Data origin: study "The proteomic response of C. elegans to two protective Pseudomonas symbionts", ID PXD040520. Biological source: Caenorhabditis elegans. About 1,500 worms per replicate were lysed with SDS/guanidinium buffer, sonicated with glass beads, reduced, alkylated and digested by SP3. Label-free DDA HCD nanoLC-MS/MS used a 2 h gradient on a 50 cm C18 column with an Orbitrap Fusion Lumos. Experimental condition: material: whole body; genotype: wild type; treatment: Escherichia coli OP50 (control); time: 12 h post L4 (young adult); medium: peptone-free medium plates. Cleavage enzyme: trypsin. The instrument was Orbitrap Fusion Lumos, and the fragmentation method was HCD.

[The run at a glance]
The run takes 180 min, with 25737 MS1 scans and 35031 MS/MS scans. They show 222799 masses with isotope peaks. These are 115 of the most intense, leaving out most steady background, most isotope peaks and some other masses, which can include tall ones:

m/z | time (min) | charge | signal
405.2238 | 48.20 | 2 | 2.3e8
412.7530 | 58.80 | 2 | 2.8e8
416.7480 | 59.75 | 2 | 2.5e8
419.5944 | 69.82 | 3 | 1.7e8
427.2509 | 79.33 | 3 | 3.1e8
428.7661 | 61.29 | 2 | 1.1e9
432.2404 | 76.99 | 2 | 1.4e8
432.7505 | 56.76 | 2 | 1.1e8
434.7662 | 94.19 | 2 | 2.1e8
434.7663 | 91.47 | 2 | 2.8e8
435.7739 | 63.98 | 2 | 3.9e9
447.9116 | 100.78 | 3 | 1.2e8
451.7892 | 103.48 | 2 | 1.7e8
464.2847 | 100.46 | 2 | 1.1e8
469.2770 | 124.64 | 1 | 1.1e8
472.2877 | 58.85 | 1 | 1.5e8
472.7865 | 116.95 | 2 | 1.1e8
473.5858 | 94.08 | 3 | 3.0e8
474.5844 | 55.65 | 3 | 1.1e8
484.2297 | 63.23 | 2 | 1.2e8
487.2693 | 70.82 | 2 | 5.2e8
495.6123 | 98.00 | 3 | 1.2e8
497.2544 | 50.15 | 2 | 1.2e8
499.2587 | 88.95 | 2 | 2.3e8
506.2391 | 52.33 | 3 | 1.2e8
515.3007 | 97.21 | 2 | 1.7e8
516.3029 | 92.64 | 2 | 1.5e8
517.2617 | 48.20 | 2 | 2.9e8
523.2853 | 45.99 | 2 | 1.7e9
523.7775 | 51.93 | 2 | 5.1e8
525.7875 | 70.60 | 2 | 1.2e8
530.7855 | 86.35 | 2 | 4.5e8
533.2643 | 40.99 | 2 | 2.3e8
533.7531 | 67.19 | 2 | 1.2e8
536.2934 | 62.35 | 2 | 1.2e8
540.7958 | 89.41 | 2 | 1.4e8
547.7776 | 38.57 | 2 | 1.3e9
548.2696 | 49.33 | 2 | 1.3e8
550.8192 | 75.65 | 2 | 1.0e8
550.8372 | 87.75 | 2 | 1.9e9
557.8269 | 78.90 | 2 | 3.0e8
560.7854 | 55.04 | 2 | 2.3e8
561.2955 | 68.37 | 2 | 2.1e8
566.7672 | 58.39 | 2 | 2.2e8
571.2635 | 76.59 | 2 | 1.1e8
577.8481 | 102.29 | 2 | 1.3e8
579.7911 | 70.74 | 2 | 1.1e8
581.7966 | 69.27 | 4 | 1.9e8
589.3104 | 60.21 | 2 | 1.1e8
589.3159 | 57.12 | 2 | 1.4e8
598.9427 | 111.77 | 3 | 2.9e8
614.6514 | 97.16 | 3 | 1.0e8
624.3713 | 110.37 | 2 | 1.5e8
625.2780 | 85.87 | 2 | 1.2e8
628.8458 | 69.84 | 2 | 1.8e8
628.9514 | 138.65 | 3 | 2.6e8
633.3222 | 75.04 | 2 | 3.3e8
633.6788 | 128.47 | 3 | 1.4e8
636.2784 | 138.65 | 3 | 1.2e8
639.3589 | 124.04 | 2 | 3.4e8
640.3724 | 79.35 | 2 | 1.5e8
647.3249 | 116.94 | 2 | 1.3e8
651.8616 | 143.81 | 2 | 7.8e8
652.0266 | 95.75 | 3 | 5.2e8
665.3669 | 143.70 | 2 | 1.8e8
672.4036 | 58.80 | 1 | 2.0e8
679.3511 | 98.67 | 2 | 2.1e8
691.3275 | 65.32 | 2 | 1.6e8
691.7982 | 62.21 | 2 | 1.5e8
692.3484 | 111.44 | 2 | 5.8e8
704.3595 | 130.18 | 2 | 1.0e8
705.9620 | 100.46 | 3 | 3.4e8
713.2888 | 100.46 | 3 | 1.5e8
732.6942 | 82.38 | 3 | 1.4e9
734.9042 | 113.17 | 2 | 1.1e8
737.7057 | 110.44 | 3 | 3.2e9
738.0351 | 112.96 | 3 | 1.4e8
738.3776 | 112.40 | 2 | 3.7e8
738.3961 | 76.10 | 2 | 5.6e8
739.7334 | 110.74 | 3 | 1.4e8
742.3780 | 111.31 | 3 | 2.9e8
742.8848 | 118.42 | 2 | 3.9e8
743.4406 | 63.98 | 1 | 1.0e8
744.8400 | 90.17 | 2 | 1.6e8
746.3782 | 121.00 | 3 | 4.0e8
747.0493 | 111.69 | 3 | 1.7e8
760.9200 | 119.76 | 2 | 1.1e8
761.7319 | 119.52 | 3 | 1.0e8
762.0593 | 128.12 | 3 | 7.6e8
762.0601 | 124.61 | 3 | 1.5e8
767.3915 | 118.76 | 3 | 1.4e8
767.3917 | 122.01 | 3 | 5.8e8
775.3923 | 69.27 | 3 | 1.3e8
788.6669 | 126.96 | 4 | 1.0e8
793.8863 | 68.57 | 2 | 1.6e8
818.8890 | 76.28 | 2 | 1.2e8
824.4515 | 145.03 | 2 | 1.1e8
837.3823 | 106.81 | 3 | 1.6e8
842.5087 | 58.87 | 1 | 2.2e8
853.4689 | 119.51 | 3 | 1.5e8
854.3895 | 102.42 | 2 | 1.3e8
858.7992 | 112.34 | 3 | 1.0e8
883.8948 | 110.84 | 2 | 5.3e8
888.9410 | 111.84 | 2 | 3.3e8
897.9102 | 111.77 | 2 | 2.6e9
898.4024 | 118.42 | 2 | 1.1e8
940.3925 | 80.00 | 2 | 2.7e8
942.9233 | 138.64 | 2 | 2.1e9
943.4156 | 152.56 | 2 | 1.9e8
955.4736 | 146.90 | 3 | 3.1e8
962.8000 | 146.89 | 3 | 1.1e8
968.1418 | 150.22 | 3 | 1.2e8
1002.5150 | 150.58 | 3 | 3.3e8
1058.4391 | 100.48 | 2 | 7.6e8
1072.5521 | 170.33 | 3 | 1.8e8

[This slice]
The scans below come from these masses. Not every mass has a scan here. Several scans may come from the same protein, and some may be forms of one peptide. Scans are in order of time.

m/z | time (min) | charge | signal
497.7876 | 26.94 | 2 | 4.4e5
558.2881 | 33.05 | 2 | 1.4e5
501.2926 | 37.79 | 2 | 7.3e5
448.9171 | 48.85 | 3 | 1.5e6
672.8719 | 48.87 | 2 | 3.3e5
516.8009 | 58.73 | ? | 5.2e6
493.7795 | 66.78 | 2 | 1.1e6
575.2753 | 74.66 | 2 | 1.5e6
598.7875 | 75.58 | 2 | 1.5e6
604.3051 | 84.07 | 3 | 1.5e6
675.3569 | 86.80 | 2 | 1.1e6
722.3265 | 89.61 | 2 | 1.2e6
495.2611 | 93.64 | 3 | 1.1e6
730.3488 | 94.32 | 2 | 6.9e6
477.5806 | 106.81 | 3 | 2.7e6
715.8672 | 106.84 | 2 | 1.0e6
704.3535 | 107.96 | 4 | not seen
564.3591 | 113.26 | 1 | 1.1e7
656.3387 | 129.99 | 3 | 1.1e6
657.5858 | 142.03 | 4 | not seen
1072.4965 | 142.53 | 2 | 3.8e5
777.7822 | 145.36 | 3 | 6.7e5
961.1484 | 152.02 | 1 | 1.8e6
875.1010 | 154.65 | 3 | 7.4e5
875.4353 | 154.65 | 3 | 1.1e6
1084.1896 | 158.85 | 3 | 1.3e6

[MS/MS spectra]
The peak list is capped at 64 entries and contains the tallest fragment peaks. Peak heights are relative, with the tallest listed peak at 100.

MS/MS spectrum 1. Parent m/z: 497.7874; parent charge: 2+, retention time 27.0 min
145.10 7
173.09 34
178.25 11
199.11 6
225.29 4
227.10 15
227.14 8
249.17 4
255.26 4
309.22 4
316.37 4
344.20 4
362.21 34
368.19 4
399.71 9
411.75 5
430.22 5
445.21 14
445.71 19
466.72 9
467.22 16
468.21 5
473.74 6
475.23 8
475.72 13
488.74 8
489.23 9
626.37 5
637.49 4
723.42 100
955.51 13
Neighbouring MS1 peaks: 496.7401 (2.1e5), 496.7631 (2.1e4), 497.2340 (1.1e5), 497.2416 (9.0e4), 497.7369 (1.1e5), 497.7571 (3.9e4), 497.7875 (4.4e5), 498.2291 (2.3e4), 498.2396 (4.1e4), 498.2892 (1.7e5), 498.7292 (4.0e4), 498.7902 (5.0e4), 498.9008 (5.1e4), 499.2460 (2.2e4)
Call: TAVPEPKPR (0.99)
Explained peaks: 145.10 is a2, 173.09 is b2, 199.11 is internal PE-CO, 227.10 is internal PE, 249.17 is y4(2+), 362.21 is y6(2+), 411.75 is y7(2+), 626.37 is y5, 723.42 is y6

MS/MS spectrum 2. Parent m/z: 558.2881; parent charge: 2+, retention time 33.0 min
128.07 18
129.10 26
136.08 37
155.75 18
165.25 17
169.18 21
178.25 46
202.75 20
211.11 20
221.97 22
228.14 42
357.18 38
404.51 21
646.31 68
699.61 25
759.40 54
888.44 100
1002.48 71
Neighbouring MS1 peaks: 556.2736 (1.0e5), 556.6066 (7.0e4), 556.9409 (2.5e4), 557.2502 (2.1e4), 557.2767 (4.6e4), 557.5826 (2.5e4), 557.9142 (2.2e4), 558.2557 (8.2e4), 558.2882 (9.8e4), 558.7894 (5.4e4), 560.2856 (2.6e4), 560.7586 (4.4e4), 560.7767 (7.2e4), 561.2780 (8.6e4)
Call: INEINQAADK (0.90)
Explained peaks: 129.10 is y1-H2O, 211.11 is b2-NH3, 228.14 is b2, 357.18 is b3, 646.31 is y6, 759.40 is y7, 888.44 is y8, 1002.48 is y9

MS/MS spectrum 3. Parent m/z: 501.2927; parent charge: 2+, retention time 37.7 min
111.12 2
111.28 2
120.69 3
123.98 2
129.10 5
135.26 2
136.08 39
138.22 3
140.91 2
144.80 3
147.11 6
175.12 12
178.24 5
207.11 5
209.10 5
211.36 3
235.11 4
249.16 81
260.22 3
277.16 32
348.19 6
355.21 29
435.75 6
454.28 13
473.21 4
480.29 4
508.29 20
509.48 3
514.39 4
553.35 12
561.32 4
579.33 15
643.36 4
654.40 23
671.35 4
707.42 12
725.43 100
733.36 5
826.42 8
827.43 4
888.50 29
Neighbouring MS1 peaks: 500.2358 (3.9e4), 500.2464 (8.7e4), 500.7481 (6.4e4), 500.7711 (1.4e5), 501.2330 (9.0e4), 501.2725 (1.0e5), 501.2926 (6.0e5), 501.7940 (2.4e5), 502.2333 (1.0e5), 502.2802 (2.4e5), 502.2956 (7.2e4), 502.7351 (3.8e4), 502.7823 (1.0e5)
Call: LYATVVHAK (0.99)
Explained peaks: 129.10 is y1-H2O, 136.08 is imm(Y), 147.11 is y1, 207.11 is internal YA-CO, 209.10 is internal HA, 235.11 is internal YA, 249.16 is a2, 277.16 is b2, 348.19 is b3, 355.21 is y3, 435.75 is y8-H2O(2+), 454.28 is y4, 553.35 is y5, 654.40 is y6, 707.42 is y7-H2O, 725.43 is y7, 888.50 is y8

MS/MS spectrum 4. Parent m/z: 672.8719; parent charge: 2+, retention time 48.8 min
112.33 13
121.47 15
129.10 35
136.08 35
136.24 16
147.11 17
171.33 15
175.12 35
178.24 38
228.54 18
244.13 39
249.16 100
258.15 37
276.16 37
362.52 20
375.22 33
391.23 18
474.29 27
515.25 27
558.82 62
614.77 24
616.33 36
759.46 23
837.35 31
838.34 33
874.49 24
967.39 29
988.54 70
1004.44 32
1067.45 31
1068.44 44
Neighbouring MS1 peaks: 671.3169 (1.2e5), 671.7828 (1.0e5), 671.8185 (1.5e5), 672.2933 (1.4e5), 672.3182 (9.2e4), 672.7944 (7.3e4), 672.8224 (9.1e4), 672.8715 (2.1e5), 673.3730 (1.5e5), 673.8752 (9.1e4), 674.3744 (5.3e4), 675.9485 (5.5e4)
Call: IDKNDTAIVVEK (0.99)
Explained peaks: 129.10 is y1-H2O, 147.11 is y1, 258.15 is y2-H2O, 276.16 is y2, 375.22 is y3, 474.29 is y4, 558.82 is y10(2+), 616.33 is y11(2+), 759.46 is y7, 874.49 is y8, 988.54 is y9

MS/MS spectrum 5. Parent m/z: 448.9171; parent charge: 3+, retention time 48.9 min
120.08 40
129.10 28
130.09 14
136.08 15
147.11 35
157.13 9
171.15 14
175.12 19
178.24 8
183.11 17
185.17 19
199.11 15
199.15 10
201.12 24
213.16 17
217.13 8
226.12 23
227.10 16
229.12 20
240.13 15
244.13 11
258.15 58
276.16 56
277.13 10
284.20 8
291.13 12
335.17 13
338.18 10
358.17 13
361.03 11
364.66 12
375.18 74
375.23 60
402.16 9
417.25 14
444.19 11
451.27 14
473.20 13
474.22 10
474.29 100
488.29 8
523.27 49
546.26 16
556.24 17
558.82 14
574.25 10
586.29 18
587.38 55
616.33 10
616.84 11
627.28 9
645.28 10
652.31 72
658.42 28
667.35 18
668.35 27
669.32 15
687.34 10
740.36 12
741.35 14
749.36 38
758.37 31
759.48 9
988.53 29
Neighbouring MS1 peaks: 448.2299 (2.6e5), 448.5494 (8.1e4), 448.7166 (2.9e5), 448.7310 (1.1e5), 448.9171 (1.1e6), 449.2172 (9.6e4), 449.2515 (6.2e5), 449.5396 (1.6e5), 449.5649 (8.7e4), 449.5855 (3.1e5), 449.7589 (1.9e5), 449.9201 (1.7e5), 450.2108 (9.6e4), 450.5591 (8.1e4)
Same neutral mass as scan 4, in a different charge state and at about the same time. Recurring here: scan 4's y1, y2, y3, y4, y9, y10(2+) and y11(2+).
Call: IDKNDTAIVVEK (0.99)
Explained peaks: 129.10 is y1-H2O, 130.09 is y1-NH3, 147.11 is y1, 171.15 is internal VV-CO, 185.17 is internal IV-CO, 199.15 is internal VV, 201.12 is a2, 213.16 is internal IV, 229.12 is b2, 244.13 is internal DK, 258.15 is y2-H2O, 276.16 is y2, 284.20 is internal AIV, 335.17 is b6-H2O(2+), 358.17 is internal DKN, 375.23 is y3, 402.16 is internal NDTA, 473.20 is internal DKND, 474.29 is y4, 558.82 is y10(2+), 586.29 is b5, 587.38 is y5, 616.33 is y11(2+), 658.42 is y6, 669.32 is b6-H2O, 687.34 is b6, 740.36 is b7-H2O, 741.35 is b7-NH3, 758.37 is b7, 988.53 is y9

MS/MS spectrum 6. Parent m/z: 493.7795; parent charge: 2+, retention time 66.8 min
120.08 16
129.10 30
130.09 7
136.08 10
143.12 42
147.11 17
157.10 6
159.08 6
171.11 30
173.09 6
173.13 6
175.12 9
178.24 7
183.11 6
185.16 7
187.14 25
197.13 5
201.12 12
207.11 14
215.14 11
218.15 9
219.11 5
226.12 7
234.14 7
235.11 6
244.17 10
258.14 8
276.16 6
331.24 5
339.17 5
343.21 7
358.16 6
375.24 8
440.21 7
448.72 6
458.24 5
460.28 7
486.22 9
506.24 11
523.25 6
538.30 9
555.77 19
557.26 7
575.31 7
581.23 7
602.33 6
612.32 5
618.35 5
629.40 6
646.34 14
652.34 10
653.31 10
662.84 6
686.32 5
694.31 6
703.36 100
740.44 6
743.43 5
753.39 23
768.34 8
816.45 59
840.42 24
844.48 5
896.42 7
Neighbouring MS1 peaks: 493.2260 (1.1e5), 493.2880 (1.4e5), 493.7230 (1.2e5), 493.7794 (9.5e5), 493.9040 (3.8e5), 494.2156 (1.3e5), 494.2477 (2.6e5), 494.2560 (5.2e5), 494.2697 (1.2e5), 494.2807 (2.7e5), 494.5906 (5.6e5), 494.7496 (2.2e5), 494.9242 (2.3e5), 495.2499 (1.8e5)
Call: AVIGADELAK (0.99)
Explained peaks: 129.10 is y1-H2O, 130.09 is y1-NH3, 143.12 is a2, 147.11 is y1, 171.11 is b2, 201.12 is y2-NH3, 218.15 is y2, 331.24 is y3, 358.16 is internal DEL, 460.28 is y4, 575.31 is y5, 646.34 is y6, 703.36 is y7, 816.45 is y8
Further peaks fit a co-eluting peptide: FSTNYLSR, charge 2, m/z 494.25; its peaks: 175.12 is y1, 235.11 is b2, 375.24 is y3, 538.30 is y4, 652.34 is y5, 753.39 is y6, 840.42 is y7

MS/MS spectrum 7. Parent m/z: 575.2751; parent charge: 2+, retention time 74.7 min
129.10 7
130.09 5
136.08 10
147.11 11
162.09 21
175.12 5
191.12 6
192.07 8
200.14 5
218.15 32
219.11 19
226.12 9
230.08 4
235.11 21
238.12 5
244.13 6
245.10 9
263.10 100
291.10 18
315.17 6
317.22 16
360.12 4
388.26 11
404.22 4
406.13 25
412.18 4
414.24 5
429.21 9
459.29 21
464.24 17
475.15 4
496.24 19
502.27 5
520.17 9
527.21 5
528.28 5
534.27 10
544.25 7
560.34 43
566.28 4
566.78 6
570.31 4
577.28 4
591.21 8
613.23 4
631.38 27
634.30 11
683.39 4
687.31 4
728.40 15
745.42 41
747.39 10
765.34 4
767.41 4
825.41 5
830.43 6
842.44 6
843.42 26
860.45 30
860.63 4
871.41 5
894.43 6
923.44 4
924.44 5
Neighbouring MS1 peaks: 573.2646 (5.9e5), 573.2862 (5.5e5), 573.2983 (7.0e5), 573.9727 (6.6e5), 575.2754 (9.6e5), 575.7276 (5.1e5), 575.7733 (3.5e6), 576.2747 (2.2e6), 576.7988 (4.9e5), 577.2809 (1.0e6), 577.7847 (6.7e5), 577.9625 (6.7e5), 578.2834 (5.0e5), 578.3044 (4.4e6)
Call: GTPM[Oxidation]IGPM[Oxidation]WK (0.90)
Explained peaks: 129.10 is y1-H2O, 130.09 is y1-NH3, 147.11 is y1, 238.12 is b3-H2O, 464.24 is y8-CH4SO(2+), 496.24 is y8(2+), 566.28 is prec-H2O(2+), 570.31 is y5-CH4SO, 577.28 is y4, 634.30 is y5, 683.39 is y6-CH4SO, 747.39 is y6, 830.43 is y7-CH4SO, 894.43 is y7

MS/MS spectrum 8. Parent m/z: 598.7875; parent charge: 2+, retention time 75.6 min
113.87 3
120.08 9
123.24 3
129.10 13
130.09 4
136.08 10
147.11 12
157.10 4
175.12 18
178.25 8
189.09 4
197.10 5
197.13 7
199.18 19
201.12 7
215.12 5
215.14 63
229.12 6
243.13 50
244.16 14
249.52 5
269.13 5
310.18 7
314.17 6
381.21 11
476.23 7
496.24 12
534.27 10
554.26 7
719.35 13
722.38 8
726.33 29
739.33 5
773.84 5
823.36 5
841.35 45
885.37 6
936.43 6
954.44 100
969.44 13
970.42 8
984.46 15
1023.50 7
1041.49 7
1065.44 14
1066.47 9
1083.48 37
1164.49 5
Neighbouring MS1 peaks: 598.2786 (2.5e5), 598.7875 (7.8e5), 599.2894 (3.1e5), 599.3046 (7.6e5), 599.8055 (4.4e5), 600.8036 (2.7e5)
Call: IELDTEDAYK (0.99)
Explained peaks: 129.10 is y1-H2O, 130.09 is y1-NH3, 136.08 is imm(Y), 147.11 is y1, 201.12 is internal LD-CO, 215.14 is a2, 229.12 is internal LD, 243.13 is b2, 310.18 is y2, 381.21 is y3, 496.24 is y4, 726.33 is y6, 841.35 is y7, 936.43 is y8-H2O, 954.44 is y8, 1083.48 is y9

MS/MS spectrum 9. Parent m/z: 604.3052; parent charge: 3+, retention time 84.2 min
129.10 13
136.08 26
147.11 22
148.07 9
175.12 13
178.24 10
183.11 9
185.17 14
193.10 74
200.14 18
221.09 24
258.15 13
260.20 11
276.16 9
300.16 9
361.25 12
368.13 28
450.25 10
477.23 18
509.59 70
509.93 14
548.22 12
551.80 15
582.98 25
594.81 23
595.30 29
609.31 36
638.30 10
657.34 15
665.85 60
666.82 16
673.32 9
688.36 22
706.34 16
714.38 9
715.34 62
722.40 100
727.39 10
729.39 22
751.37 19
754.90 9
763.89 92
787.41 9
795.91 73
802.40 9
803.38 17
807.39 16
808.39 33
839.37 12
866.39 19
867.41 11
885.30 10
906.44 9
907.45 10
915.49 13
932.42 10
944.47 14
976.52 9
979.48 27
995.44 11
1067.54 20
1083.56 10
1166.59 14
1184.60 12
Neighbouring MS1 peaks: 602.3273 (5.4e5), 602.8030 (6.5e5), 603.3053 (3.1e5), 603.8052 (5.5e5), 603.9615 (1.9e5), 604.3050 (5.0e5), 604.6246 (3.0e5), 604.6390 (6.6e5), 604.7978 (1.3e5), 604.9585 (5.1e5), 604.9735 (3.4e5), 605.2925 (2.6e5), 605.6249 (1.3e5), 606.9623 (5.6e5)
Call: GYM[Oxidation]LLDRENNVETLK (0.99)
Explained peaks: 129.10 is y1-H2O, 136.08 is imm(Y), 147.11 is y1, 193.10 is a2, 221.09 is b2, 260.20 is y2, 361.25 is y3, 368.13 is b3, 551.80 is y9(2+), 582.98 is prec-CH4SO(3+), 609.31 is y10(2+), 657.34 is y11-NH3(2+), 665.85 is y11(2+), 722.40 is y12(2+), 795.91 is y13(2+)
Further peaks fit a co-eluting peptide: GDLPPGTELEDTHQFR, charge 3, m/z 604.62; its peaks: 175.12 is y1, 450.25 is y3, 688.36 is y5, 803.38 is y6, 932.42 is y7

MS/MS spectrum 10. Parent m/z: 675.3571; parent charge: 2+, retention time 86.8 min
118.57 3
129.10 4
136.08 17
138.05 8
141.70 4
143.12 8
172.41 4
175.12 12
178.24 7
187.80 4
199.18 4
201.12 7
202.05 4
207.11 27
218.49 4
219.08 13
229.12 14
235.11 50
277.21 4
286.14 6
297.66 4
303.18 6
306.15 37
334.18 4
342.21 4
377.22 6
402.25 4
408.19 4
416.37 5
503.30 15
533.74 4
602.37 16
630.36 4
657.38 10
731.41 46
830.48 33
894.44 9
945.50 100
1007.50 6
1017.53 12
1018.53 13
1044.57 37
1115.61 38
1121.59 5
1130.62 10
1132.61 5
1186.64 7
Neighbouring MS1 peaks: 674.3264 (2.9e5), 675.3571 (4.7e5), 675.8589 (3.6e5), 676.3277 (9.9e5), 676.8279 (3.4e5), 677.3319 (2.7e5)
Call: YAAVDVEVTVQR (0.99)
Explained peaks: 136.08 is imm(Y), 175.12 is y1, 201.12 is internal VT, 207.11 is a2, 229.12 is internal VE, 235.11 is b2, 286.14 is internal AVD, 303.18 is y2, 306.15 is b3, 402.25 is y3, 503.30 is y4, 602.37 is y5, 731.41 is y6, 830.48 is y7, 945.50 is y8, 1044.57 is y9, 1115.61 is y10, 1186.64 is y11

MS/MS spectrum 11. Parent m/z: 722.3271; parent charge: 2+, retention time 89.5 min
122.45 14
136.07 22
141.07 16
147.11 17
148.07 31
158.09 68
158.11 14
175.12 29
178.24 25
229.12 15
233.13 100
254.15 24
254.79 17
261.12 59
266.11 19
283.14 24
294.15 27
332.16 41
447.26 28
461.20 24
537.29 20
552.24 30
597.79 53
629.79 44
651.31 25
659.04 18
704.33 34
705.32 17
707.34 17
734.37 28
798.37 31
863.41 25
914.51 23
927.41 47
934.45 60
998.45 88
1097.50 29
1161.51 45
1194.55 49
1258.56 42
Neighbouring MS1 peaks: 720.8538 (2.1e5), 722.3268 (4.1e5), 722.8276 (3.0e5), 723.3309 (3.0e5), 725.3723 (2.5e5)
Call: NAPYAEFVEEM[Oxidation]K (0.99)
Explained peaks: 136.07 is imm(Y), 147.11 is y1, 158.09 is a2, 266.11 is b3-NH3, 283.14 is b3, 294.15 is y2, 332.16 is internal APY, 461.20 is internal PYAE, 552.24 is y4, 597.79 is y10-CH4SO(2+), 629.79 is y10(2+), 651.31 is y5, 707.34 is internal PYAEFV, 798.37 is y6, 863.41 is y7-CH4SO, 927.41 is y7, 934.45 is y8-CH4SO, 998.45 is y8, 1161.51 is y9, 1258.56 is y10

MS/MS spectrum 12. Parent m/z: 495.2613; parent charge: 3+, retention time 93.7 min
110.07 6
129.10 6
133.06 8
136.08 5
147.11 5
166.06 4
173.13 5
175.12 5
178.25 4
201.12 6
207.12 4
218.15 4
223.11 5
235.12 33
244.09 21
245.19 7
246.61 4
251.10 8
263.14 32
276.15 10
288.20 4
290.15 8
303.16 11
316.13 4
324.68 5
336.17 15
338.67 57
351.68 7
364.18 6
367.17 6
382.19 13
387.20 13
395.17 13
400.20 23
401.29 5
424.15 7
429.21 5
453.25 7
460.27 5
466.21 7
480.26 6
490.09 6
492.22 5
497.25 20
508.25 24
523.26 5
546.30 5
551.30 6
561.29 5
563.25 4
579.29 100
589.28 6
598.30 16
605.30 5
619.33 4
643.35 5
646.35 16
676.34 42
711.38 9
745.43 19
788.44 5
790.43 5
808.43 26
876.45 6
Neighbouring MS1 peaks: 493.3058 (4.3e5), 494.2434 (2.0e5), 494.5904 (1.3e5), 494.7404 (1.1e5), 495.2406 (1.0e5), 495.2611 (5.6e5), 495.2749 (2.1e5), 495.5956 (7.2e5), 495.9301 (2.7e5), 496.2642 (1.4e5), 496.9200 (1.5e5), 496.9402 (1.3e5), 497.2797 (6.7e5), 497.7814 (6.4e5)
Call: AADHIAPPITPHPF (0.99)
Explained peaks: 110.07 is imm(H), 207.12 is internal PH-CO, 235.12 is internal PH, 263.14 is y2, 290.15 is b6(2+), 336.17 is internal TPH, 338.67 is b7(2+), 367.17 is a4, 382.19 is y3-H2O, 387.20 is b8(2+), 395.17 is b4, 400.20 is y3, 453.25 is y8(2+), 480.26 is a5, 497.25 is y4, 508.25 is b5, 546.30 is internal PITPH, 579.29 is b6, 598.30 is y5, 676.34 is b7, 711.38 is y6, 790.43 is y7-H2O, 808.43 is y7

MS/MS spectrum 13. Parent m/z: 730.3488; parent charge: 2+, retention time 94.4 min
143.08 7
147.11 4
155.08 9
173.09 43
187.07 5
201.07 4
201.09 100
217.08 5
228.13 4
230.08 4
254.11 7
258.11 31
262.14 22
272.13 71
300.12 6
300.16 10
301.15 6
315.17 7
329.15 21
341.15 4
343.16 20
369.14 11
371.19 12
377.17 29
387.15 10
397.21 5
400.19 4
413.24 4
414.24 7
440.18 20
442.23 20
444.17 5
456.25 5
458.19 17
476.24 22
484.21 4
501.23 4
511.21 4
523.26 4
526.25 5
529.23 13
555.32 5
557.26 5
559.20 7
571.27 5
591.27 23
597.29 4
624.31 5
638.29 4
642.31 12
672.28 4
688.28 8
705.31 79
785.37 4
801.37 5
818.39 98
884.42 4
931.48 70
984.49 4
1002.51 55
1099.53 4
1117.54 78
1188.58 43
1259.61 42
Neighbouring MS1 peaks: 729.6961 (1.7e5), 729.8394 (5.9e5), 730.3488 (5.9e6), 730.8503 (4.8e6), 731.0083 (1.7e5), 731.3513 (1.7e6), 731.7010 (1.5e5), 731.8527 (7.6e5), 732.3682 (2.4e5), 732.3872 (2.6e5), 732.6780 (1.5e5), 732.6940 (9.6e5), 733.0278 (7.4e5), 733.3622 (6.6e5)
Call: AEAADALINDVDDK (0.99)
Explained peaks: 143.08 is internal AA, 147.11 is y1, 173.09 is a2, 187.07 is internal AD, 201.09 is b2, 228.13 is internal IN, 230.08 is internal ND, 254.11 is b3-H2O, 258.11 is internal AAD, 262.14 is y2, 272.13 is b3, 300.16 is internal DAL, 315.17 is a4, 329.15 is internal NDV, 343.16 is b4, 371.19 is internal ADAL, 377.17 is y3, 387.15 is internal EAAD, 440.18 is b5-H2O, 442.23 is internal INDV, 444.17 is internal NDVD, 456.25 is internal LIND, 458.19 is b5, 476.24 is y4, 501.23 is a6, 511.21 is b6-H2O, 529.23 is b6, 591.27 is y5, 624.31 is b7-H2O, 642.31 is b7, 688.28 is y6-NH3, 705.31 is y6, 801.37 is y7-NH3, 818.39 is y7, 931.48 is y8, 1002.51 is y9, 1099.53 is y10-H2O, 1117.54 is y10, 1188.58 is y11, 1259.61 is y12

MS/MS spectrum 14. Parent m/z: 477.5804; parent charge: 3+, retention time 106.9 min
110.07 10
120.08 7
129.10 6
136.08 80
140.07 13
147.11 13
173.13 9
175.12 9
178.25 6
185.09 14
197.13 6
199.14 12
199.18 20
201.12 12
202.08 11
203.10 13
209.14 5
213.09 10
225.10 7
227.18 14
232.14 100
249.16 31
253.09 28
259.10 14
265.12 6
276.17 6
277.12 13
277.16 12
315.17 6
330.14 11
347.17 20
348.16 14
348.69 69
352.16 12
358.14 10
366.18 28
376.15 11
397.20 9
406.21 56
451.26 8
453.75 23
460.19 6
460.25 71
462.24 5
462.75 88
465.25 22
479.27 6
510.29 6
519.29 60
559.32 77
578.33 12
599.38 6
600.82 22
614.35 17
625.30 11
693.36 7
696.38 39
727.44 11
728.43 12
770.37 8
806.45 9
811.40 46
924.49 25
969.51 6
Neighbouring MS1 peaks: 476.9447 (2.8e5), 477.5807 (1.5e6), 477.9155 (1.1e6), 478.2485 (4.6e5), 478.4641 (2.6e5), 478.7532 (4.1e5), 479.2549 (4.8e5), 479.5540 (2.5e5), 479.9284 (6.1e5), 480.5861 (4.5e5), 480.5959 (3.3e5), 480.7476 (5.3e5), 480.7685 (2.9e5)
Call: ETYLLDHVIDGR (0.99)
Explained peaks: 110.07 is imm(H), 136.08 is imm(Y), 175.12 is y1, 199.18 is internal LL-CO, 203.10 is a2, 213.09 is b2-H2O, 225.10 is internal DH-CO, 227.18 is internal LL, 232.14 is y2, 249.16 is internal YL-CO, 253.09 is internal DH, 265.12 is internal TY, 277.16 is internal YL, 330.14 is y3-NH3, 347.17 is y3, 348.69 is y6(2+), 352.16 is internal DHV, 366.18 is internal LDH, 376.15 is b3-H2O, 397.20 is y7-H2O(2+), 406.21 is y7(2+), 453.75 is y8-H2O(2+), 460.25 is y4, 462.75 is y8(2+), 465.25 is internal LDHV, 510.29 is y9-H2O(2+), 519.29 is y9(2+), 559.32 is y5, 600.82 is y10(2+), 696.38 is y6, 811.40 is y7, 924.49 is y8

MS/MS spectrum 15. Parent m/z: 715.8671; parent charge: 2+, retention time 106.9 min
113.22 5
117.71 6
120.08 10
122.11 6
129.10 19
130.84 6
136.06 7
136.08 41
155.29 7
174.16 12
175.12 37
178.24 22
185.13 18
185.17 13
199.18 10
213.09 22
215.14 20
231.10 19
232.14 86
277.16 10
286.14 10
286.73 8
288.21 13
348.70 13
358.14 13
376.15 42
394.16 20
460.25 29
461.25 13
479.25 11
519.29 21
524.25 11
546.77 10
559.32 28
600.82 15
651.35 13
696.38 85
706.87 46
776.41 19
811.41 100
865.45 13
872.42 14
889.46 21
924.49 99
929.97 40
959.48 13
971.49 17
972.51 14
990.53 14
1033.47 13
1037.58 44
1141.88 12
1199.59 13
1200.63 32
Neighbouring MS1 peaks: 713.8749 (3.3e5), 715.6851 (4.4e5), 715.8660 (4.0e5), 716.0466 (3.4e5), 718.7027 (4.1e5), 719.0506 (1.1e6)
The same neutral mass as scan 14, in a different charge state and at about the same time. The peaks in common include scan 14's y4, y5, y6, y6(2+), y7, y8, y9(2+) and y10(2+).
Call: ETYLLDHVIDGR (0.99)
Explained peaks: 136.08 is imm(Y), 175.12 is y1, 213.09 is b2-H2O, 231.10 is b2, 232.14 is y2, 277.16 is internal YL, 286.14 is internal IDG, 348.70 is y6(2+), 376.15 is b3-H2O, 394.16 is b3, 460.25 is y4, 519.29 is y9(2+), 559.32 is y5, 600.82 is y10(2+), 651.35 is y11(2+), 696.38 is y6, 706.87 is prec-H2O(2+), 811.41 is y7, 872.42 is b7, 924.49 is y8, 971.49 is b8, 1037.58 is y9, 1199.59 is b10, 1200.63 is y10

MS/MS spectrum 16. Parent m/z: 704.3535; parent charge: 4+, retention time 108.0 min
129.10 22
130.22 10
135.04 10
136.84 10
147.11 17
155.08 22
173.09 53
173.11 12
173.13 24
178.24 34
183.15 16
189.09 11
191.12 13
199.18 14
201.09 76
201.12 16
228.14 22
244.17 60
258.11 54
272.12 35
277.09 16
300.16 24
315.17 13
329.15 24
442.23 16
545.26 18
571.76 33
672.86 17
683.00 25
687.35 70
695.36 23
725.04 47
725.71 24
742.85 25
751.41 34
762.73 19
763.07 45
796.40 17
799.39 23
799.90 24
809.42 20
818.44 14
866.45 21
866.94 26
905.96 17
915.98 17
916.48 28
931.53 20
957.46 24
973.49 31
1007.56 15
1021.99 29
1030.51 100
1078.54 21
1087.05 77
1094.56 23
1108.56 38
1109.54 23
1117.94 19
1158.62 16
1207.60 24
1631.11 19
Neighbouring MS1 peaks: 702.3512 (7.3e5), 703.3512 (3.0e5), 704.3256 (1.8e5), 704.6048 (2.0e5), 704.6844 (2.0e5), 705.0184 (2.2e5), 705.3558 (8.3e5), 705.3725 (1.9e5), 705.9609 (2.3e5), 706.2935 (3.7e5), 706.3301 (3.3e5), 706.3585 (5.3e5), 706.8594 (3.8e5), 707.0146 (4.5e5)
Compared with scan 13, the neutral mass is about 1354.70 Da heavier. The peaks in common include scan 13's b2, b3 and y1.
Call: AEAADALINDVDDKGASIQRPGMLTDK (0.90)
Explained peaks: 129.10 is y1-H2O, 147.11 is y1, 173.09 is a2, 201.09 is b2, 258.11 is internal AAD, 272.12 is b3, 300.16 is internal DAL, 442.23 is internal INDV, 687.35 is y13(2+), 725.04 is y20(3+), 751.41 is y14(2+), 762.73 is y21(3+), 763.07 is y21(3+) M+1, 866.45 is y16(2+), 915.98 is y17(2+), 916.48 is y17(2+) M+1, 973.49 is y18(2+), 1021.99 is y19-NH3(2+), 1030.51 is y19(2+), 1078.54 is y20-NH3(2+), 1087.05 is y20(2+), 1158.62 is y10

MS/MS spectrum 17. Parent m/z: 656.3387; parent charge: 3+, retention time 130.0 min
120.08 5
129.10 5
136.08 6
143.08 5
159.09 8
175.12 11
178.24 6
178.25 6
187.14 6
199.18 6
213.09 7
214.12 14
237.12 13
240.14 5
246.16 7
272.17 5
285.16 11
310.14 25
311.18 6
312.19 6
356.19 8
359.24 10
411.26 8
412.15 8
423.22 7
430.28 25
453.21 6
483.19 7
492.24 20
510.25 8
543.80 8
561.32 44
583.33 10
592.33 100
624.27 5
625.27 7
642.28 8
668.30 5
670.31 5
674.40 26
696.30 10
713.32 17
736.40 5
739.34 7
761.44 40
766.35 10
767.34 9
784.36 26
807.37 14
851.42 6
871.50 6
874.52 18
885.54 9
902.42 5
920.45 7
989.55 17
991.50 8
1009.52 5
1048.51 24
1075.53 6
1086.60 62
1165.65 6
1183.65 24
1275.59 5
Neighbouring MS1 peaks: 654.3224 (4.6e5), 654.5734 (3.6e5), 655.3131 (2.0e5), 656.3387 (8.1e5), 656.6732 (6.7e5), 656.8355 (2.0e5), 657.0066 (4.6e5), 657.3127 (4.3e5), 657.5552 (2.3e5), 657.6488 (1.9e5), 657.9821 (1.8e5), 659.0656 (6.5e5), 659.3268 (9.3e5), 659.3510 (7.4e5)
Call: AAAAANN[Deamidated]GAAPPDLSLMALAR (0.70) or AAAAAN[Deamidated]NGAAPPDLSLMALAR (0.25)
The doubt is over which residue is modified.
Explained peaks (top candidate): 143.08 is b2, 175.12 is y1, 213.09 is internal PD, 214.12 is b3, 240.14 is internal AAP, 246.16 is y2, 285.16 is b4, 310.14 is internal PPD, 356.19 is b5, 359.24 is y3, 423.22 is internal PPDL, 430.28 is y4, 453.21 is b6-NH3, 510.25 is internal PPDLS, 543.80 is y10(2+), 561.32 is y5, 583.33 is y11-H2O(2+), 592.33 is y11(2+), 624.27 is b8-H2O, 625.27 is b8-NH3, 642.28 is b8, 674.40 is y6, 696.30 is b9-NH3, 713.32 is b9, 761.44 is y7, 766.35 is b10-H2O, 767.34 is b10-NH3, 784.36 is b10, 874.52 is y8, 989.55 is y9, 1086.60 is y10, 1165.65 is y11-H2O, 1183.65 is y11, 1275.59 is b15-H2O

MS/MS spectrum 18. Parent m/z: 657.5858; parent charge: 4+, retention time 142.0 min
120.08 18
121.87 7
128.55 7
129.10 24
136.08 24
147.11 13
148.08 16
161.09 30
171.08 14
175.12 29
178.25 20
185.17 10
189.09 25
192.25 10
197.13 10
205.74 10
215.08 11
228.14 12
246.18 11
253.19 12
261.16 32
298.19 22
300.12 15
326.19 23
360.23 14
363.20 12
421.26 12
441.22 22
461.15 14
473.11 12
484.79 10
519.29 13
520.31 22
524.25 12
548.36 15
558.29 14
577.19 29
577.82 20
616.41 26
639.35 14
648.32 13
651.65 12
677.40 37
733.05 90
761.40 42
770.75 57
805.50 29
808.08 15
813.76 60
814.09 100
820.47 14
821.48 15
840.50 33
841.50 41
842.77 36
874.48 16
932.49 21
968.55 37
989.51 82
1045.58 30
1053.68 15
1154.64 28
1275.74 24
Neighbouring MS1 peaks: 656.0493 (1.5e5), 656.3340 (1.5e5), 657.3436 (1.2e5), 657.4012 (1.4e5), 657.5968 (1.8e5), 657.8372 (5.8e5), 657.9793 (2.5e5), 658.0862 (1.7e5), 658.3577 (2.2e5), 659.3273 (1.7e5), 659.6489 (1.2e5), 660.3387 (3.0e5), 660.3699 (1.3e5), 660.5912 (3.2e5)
Call: TSEIADRIELDTEDAYKEFLLR (0.99)
Explained peaks: 120.08 is imm(F), 136.08 is imm(Y), 161.09 is a2, 171.08 is b2-H2O, 175.12 is y1, 189.09 is b2, 300.12 is b3-H2O, 461.15 is internal DTED, 484.79 is y7(2+), 520.31 is y8(2+), 548.36 is y4, 577.82 is y9(2+), 677.40 is y5, 733.05 is y18(3+), 770.75 is y19(3+), 805.50 is y6, 813.76 is y20(3+), 814.09 is y20(3+) M+1, 842.77 is y21(3+), 968.55 is y7, 1154.64 is y9

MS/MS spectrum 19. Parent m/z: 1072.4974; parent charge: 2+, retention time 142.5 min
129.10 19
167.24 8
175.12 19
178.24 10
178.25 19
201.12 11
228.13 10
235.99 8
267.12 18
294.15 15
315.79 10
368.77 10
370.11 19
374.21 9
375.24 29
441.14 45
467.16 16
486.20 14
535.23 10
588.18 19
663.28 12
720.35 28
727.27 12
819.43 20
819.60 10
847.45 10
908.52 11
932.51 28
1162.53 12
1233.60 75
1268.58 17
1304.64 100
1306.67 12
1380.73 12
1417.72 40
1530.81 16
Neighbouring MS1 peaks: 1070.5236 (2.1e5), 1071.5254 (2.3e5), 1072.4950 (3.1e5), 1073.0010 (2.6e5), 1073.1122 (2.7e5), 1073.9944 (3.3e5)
Call: M[Oxidation]FGDM[Oxidation]LLAGEDLVTEDSLR (0.99)
Explained peaks: 175.12 is y1, 201.12 is internal VT, 267.12 is a2, 375.24 is y3, 467.16 is b4, 663.28 is b6-CH4SO, 720.35 is y6, 819.43 is y7, 932.51 is y8, 1233.60 is y11, 1304.64 is y12, 1417.72 is y13, 1530.81 is y14

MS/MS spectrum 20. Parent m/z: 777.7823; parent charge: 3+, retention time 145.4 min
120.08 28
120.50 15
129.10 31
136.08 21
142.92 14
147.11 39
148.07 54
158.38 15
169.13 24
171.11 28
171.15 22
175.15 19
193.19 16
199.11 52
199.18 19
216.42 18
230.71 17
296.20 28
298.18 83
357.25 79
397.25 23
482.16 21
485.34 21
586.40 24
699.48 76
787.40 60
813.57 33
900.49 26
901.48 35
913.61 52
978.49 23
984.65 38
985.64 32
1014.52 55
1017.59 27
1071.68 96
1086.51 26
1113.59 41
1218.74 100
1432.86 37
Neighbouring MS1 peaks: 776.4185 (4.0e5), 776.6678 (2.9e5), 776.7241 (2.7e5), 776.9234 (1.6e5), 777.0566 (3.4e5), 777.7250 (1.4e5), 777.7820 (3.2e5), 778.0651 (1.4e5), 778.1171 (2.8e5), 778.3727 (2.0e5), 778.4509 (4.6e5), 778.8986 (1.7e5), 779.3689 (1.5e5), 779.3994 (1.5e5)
Call: TPVVFENINVFSATILTKPIK (0.99)
Explained peaks: 120.08 is imm(F), 129.10 is y1-H2O, 147.11 is y1, 171.11 is a2, 199.11 is b2, 296.20 is internal PVV, 298.18 is b3, 357.25 is y3, 397.25 is b4, 485.34 is y4, 586.40 is y5, 699.48 is y6, 787.40 is b7, 900.49 is b8, 913.61 is y8, 984.65 is y9, 1014.52 is b9, 1017.59 is y18(2+), 1071.68 is y10, 1113.59 is b10, 1218.74 is y11

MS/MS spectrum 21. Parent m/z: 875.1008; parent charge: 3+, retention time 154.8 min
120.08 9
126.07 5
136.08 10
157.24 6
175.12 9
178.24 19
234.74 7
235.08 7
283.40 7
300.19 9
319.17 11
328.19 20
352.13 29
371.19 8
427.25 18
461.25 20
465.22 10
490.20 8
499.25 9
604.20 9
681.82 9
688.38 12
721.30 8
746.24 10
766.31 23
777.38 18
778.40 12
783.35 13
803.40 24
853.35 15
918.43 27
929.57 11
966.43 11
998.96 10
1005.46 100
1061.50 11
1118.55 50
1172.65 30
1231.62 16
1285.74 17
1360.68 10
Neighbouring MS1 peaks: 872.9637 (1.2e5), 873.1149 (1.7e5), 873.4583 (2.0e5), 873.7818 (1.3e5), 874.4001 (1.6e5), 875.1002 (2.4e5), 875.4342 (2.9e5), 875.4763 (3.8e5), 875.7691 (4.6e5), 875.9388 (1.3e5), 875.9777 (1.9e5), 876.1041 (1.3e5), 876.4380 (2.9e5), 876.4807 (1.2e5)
Call: LDVVLSPGN[Deamidated]GYFEIISDDQVAASGR (0.90)
Explained peaks: 120.08 is imm(F), 136.08 is imm(Y), 175.12 is y1, 300.19 is a3, 319.17 is y3, 328.19 is b3, 427.25 is b4, 461.25 is y5, 490.20 is internal PGN[Deamidated]GY, 688.38 is y7, 803.40 is y8, 918.43 is y9, 998.96 is y19(2+), 1005.46 is y10, 1118.55 is y11, 1231.62 is y12, 1360.68 is y13

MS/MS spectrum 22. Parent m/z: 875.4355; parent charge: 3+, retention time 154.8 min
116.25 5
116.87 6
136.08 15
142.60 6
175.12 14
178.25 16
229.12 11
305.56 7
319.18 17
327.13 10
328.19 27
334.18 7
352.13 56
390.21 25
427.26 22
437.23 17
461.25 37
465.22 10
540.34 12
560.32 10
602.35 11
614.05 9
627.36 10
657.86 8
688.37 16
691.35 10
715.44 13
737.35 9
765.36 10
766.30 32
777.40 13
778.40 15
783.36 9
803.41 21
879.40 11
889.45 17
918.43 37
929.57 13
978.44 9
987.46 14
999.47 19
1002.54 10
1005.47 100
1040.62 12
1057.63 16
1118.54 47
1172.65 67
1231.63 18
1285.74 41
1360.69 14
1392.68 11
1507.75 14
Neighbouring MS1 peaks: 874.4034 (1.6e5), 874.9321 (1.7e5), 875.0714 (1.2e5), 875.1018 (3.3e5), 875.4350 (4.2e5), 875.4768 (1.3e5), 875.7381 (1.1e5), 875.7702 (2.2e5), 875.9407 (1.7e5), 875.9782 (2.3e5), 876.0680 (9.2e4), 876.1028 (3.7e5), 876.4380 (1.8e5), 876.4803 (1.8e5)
Call: LDVVLSPGN[Deamidated]GYFEIISDDQVAASGR picked at isotope +1 (0.90)
Explained peaks: 136.08 is imm(Y), 175.12 is y1, 229.12 is b2, 319.18 is y3, 327.13 is internal PGN[Deamidated]G, 328.19 is b3, 390.21 is y4, 427.26 is b4, 461.25 is y5, 540.34 is b5, 560.32 is y6, 627.36 is b6, 688.37 is y7, 803.41 is y8, 918.43 is y9, 987.46 is y10-H2O, 1005.47 is y10, 1118.54 is y11, 1231.63 is y12, 1360.69 is y13, 1392.68 is b13, 1507.75 is y14

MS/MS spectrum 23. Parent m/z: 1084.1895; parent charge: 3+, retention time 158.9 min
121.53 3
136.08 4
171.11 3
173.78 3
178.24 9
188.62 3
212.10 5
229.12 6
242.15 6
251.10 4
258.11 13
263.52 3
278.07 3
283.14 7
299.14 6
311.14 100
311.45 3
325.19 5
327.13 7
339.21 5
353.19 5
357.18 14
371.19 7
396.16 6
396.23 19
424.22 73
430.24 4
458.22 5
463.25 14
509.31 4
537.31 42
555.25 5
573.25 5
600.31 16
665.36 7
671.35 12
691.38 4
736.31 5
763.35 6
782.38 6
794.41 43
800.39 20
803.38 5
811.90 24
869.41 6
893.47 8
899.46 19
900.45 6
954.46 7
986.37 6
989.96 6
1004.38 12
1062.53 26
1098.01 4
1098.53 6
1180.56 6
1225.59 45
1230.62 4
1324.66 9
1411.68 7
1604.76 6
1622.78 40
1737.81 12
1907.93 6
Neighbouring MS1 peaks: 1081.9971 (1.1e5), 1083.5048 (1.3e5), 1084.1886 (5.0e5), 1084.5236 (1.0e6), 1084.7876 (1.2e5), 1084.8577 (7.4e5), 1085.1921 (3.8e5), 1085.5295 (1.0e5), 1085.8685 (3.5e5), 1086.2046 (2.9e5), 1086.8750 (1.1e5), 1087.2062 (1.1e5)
Call: [Gln->pyro-Glu]-QAQLLQEVYSEAGIDPNSVYYVEAHGTGTK (0.99)
Explained peaks: 136.08 is imm(Y), 171.11 is internal GI, 212.10 is internal PN, 229.12 is internal EV, 242.15 is internal QL, 258.11 is internal QE, 283.14 is a3, 299.14 is internal PNS, 311.14 is b3, 327.13 is internal YY, 353.19 is internal LQE-H2O, 357.18 is internal QEV, 371.19 is internal LQE, 396.23 is a4, 424.22 is b4, 463.25 is y5, 509.31 is a5, 537.31 is b5, 555.25 is internal YYVE, 600.31 is y6, 665.36 is b6, 671.35 is y7, 782.38 is y8-H2O, 794.41 is b7, 800.39 is y8, 803.38 is y15-NH3(2+), 811.90 is y15(2+), 869.41 is y16(2+), 893.47 is b8, 899.46 is y9, 954.46 is y18(2+), 1062.53 is y10, 1098.01 is y21(2+), 1225.59 is y11, 1324.66 is y12, 1411.68 is y13, 1604.76 is y15-H2O, 1622.78 is y15, 1737.81 is y16, 1907.93 is y18

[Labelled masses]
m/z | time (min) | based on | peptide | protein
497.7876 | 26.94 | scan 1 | TAVPEPKPR | fasn-1
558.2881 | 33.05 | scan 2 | INEINQAADK | spc-1
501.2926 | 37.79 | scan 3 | LYATVVHAK | fasn-1
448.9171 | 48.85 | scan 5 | IDKNDTAIVVEK | unc-60
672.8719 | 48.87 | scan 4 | IDKNDTAIVVEK | unc-60
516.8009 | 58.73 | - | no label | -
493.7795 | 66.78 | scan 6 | AVIGADELAK | spc-1
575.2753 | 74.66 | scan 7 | GTPM[Oxidation]IGPM[Oxidation]WK | fasn-1
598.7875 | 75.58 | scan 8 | IELDTEDAYK | fasn-1
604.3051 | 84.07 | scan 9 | GYM[Oxidation]LLDRENNVETLK | fasn-1
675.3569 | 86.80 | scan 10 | YAAVDVEVTVQR | unc-60
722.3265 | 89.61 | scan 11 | NAPYAEFVEEM[Oxidation]K | unc-60
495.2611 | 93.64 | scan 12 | AADHIAPPITPHPF | fasn-1
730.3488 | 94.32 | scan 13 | AEAADALINDVDDK | cyc-1
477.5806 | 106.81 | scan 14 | ETYLLDHVIDGR | fasn-1
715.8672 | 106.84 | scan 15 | ETYLLDHVIDGR | fasn-1
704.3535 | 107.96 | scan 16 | AEAADALINDVDDKGASIQRPGMLTDK | cyc-1
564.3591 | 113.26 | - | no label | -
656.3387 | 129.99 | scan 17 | AAAAANN[Deamidated]GAAPPDLSLMALAR (site uncertain) | cyc-1
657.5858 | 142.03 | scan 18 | TSEIADRIELDTEDAYKEFLLR | fasn-1
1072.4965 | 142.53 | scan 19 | M[Oxidation]FGDM[Oxidation]LLAGEDLVTEDSLR | fasn-1
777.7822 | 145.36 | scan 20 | TPVVFENINVFSATILTKPIK | fasn-1
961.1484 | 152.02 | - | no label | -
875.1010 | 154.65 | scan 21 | LDVVLSPGN[Deamidated]GYFEIISDDQVAASGR | fasn-1
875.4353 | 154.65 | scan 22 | LDVVLSPGN[Deamidated]GYFEIISDDQVAASGR picked at isotope +1 | fasn-1
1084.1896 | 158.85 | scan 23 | [Gln->pyro-Glu]-QAQLLQEVYSEAGIDPNSVYYVEAHGTGTK | fasn-1

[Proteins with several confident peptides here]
- Scans 1, 3, 7, 8, 9, 12, 14, 15, 18, 19, 20, 21, 22 and 23: 12 peptides of Fatty acid synthase (fasn-1, P91871). These scans cover residues 57-75, 278-286, 305-334, 442-455, 504-518, 740-748, 871-880, 920-931, 958-1003 and 1023-1044 of its 2613 residues.
- Scans 2 and 6: 2 peptides of Spectrin alpha chain (spc-1, Q21408). These scans cover residues 222-231 and 399-408 of its 2432 residues.
- Scans 4, 5, 10 and 11: 3 peptides of Actin-depolymerizing factor 2, isoform c (unc-60, Q07749). These scans cover residues 31-42, 47-58 and 69-80 of its 152 residues.
- Scans 13, 16 and 17: 3 peptides of Cytochrome c domain-containing protein (cyc-1, Q18853). These scans cover residues 100-126 and 136-156 of its 285 residues.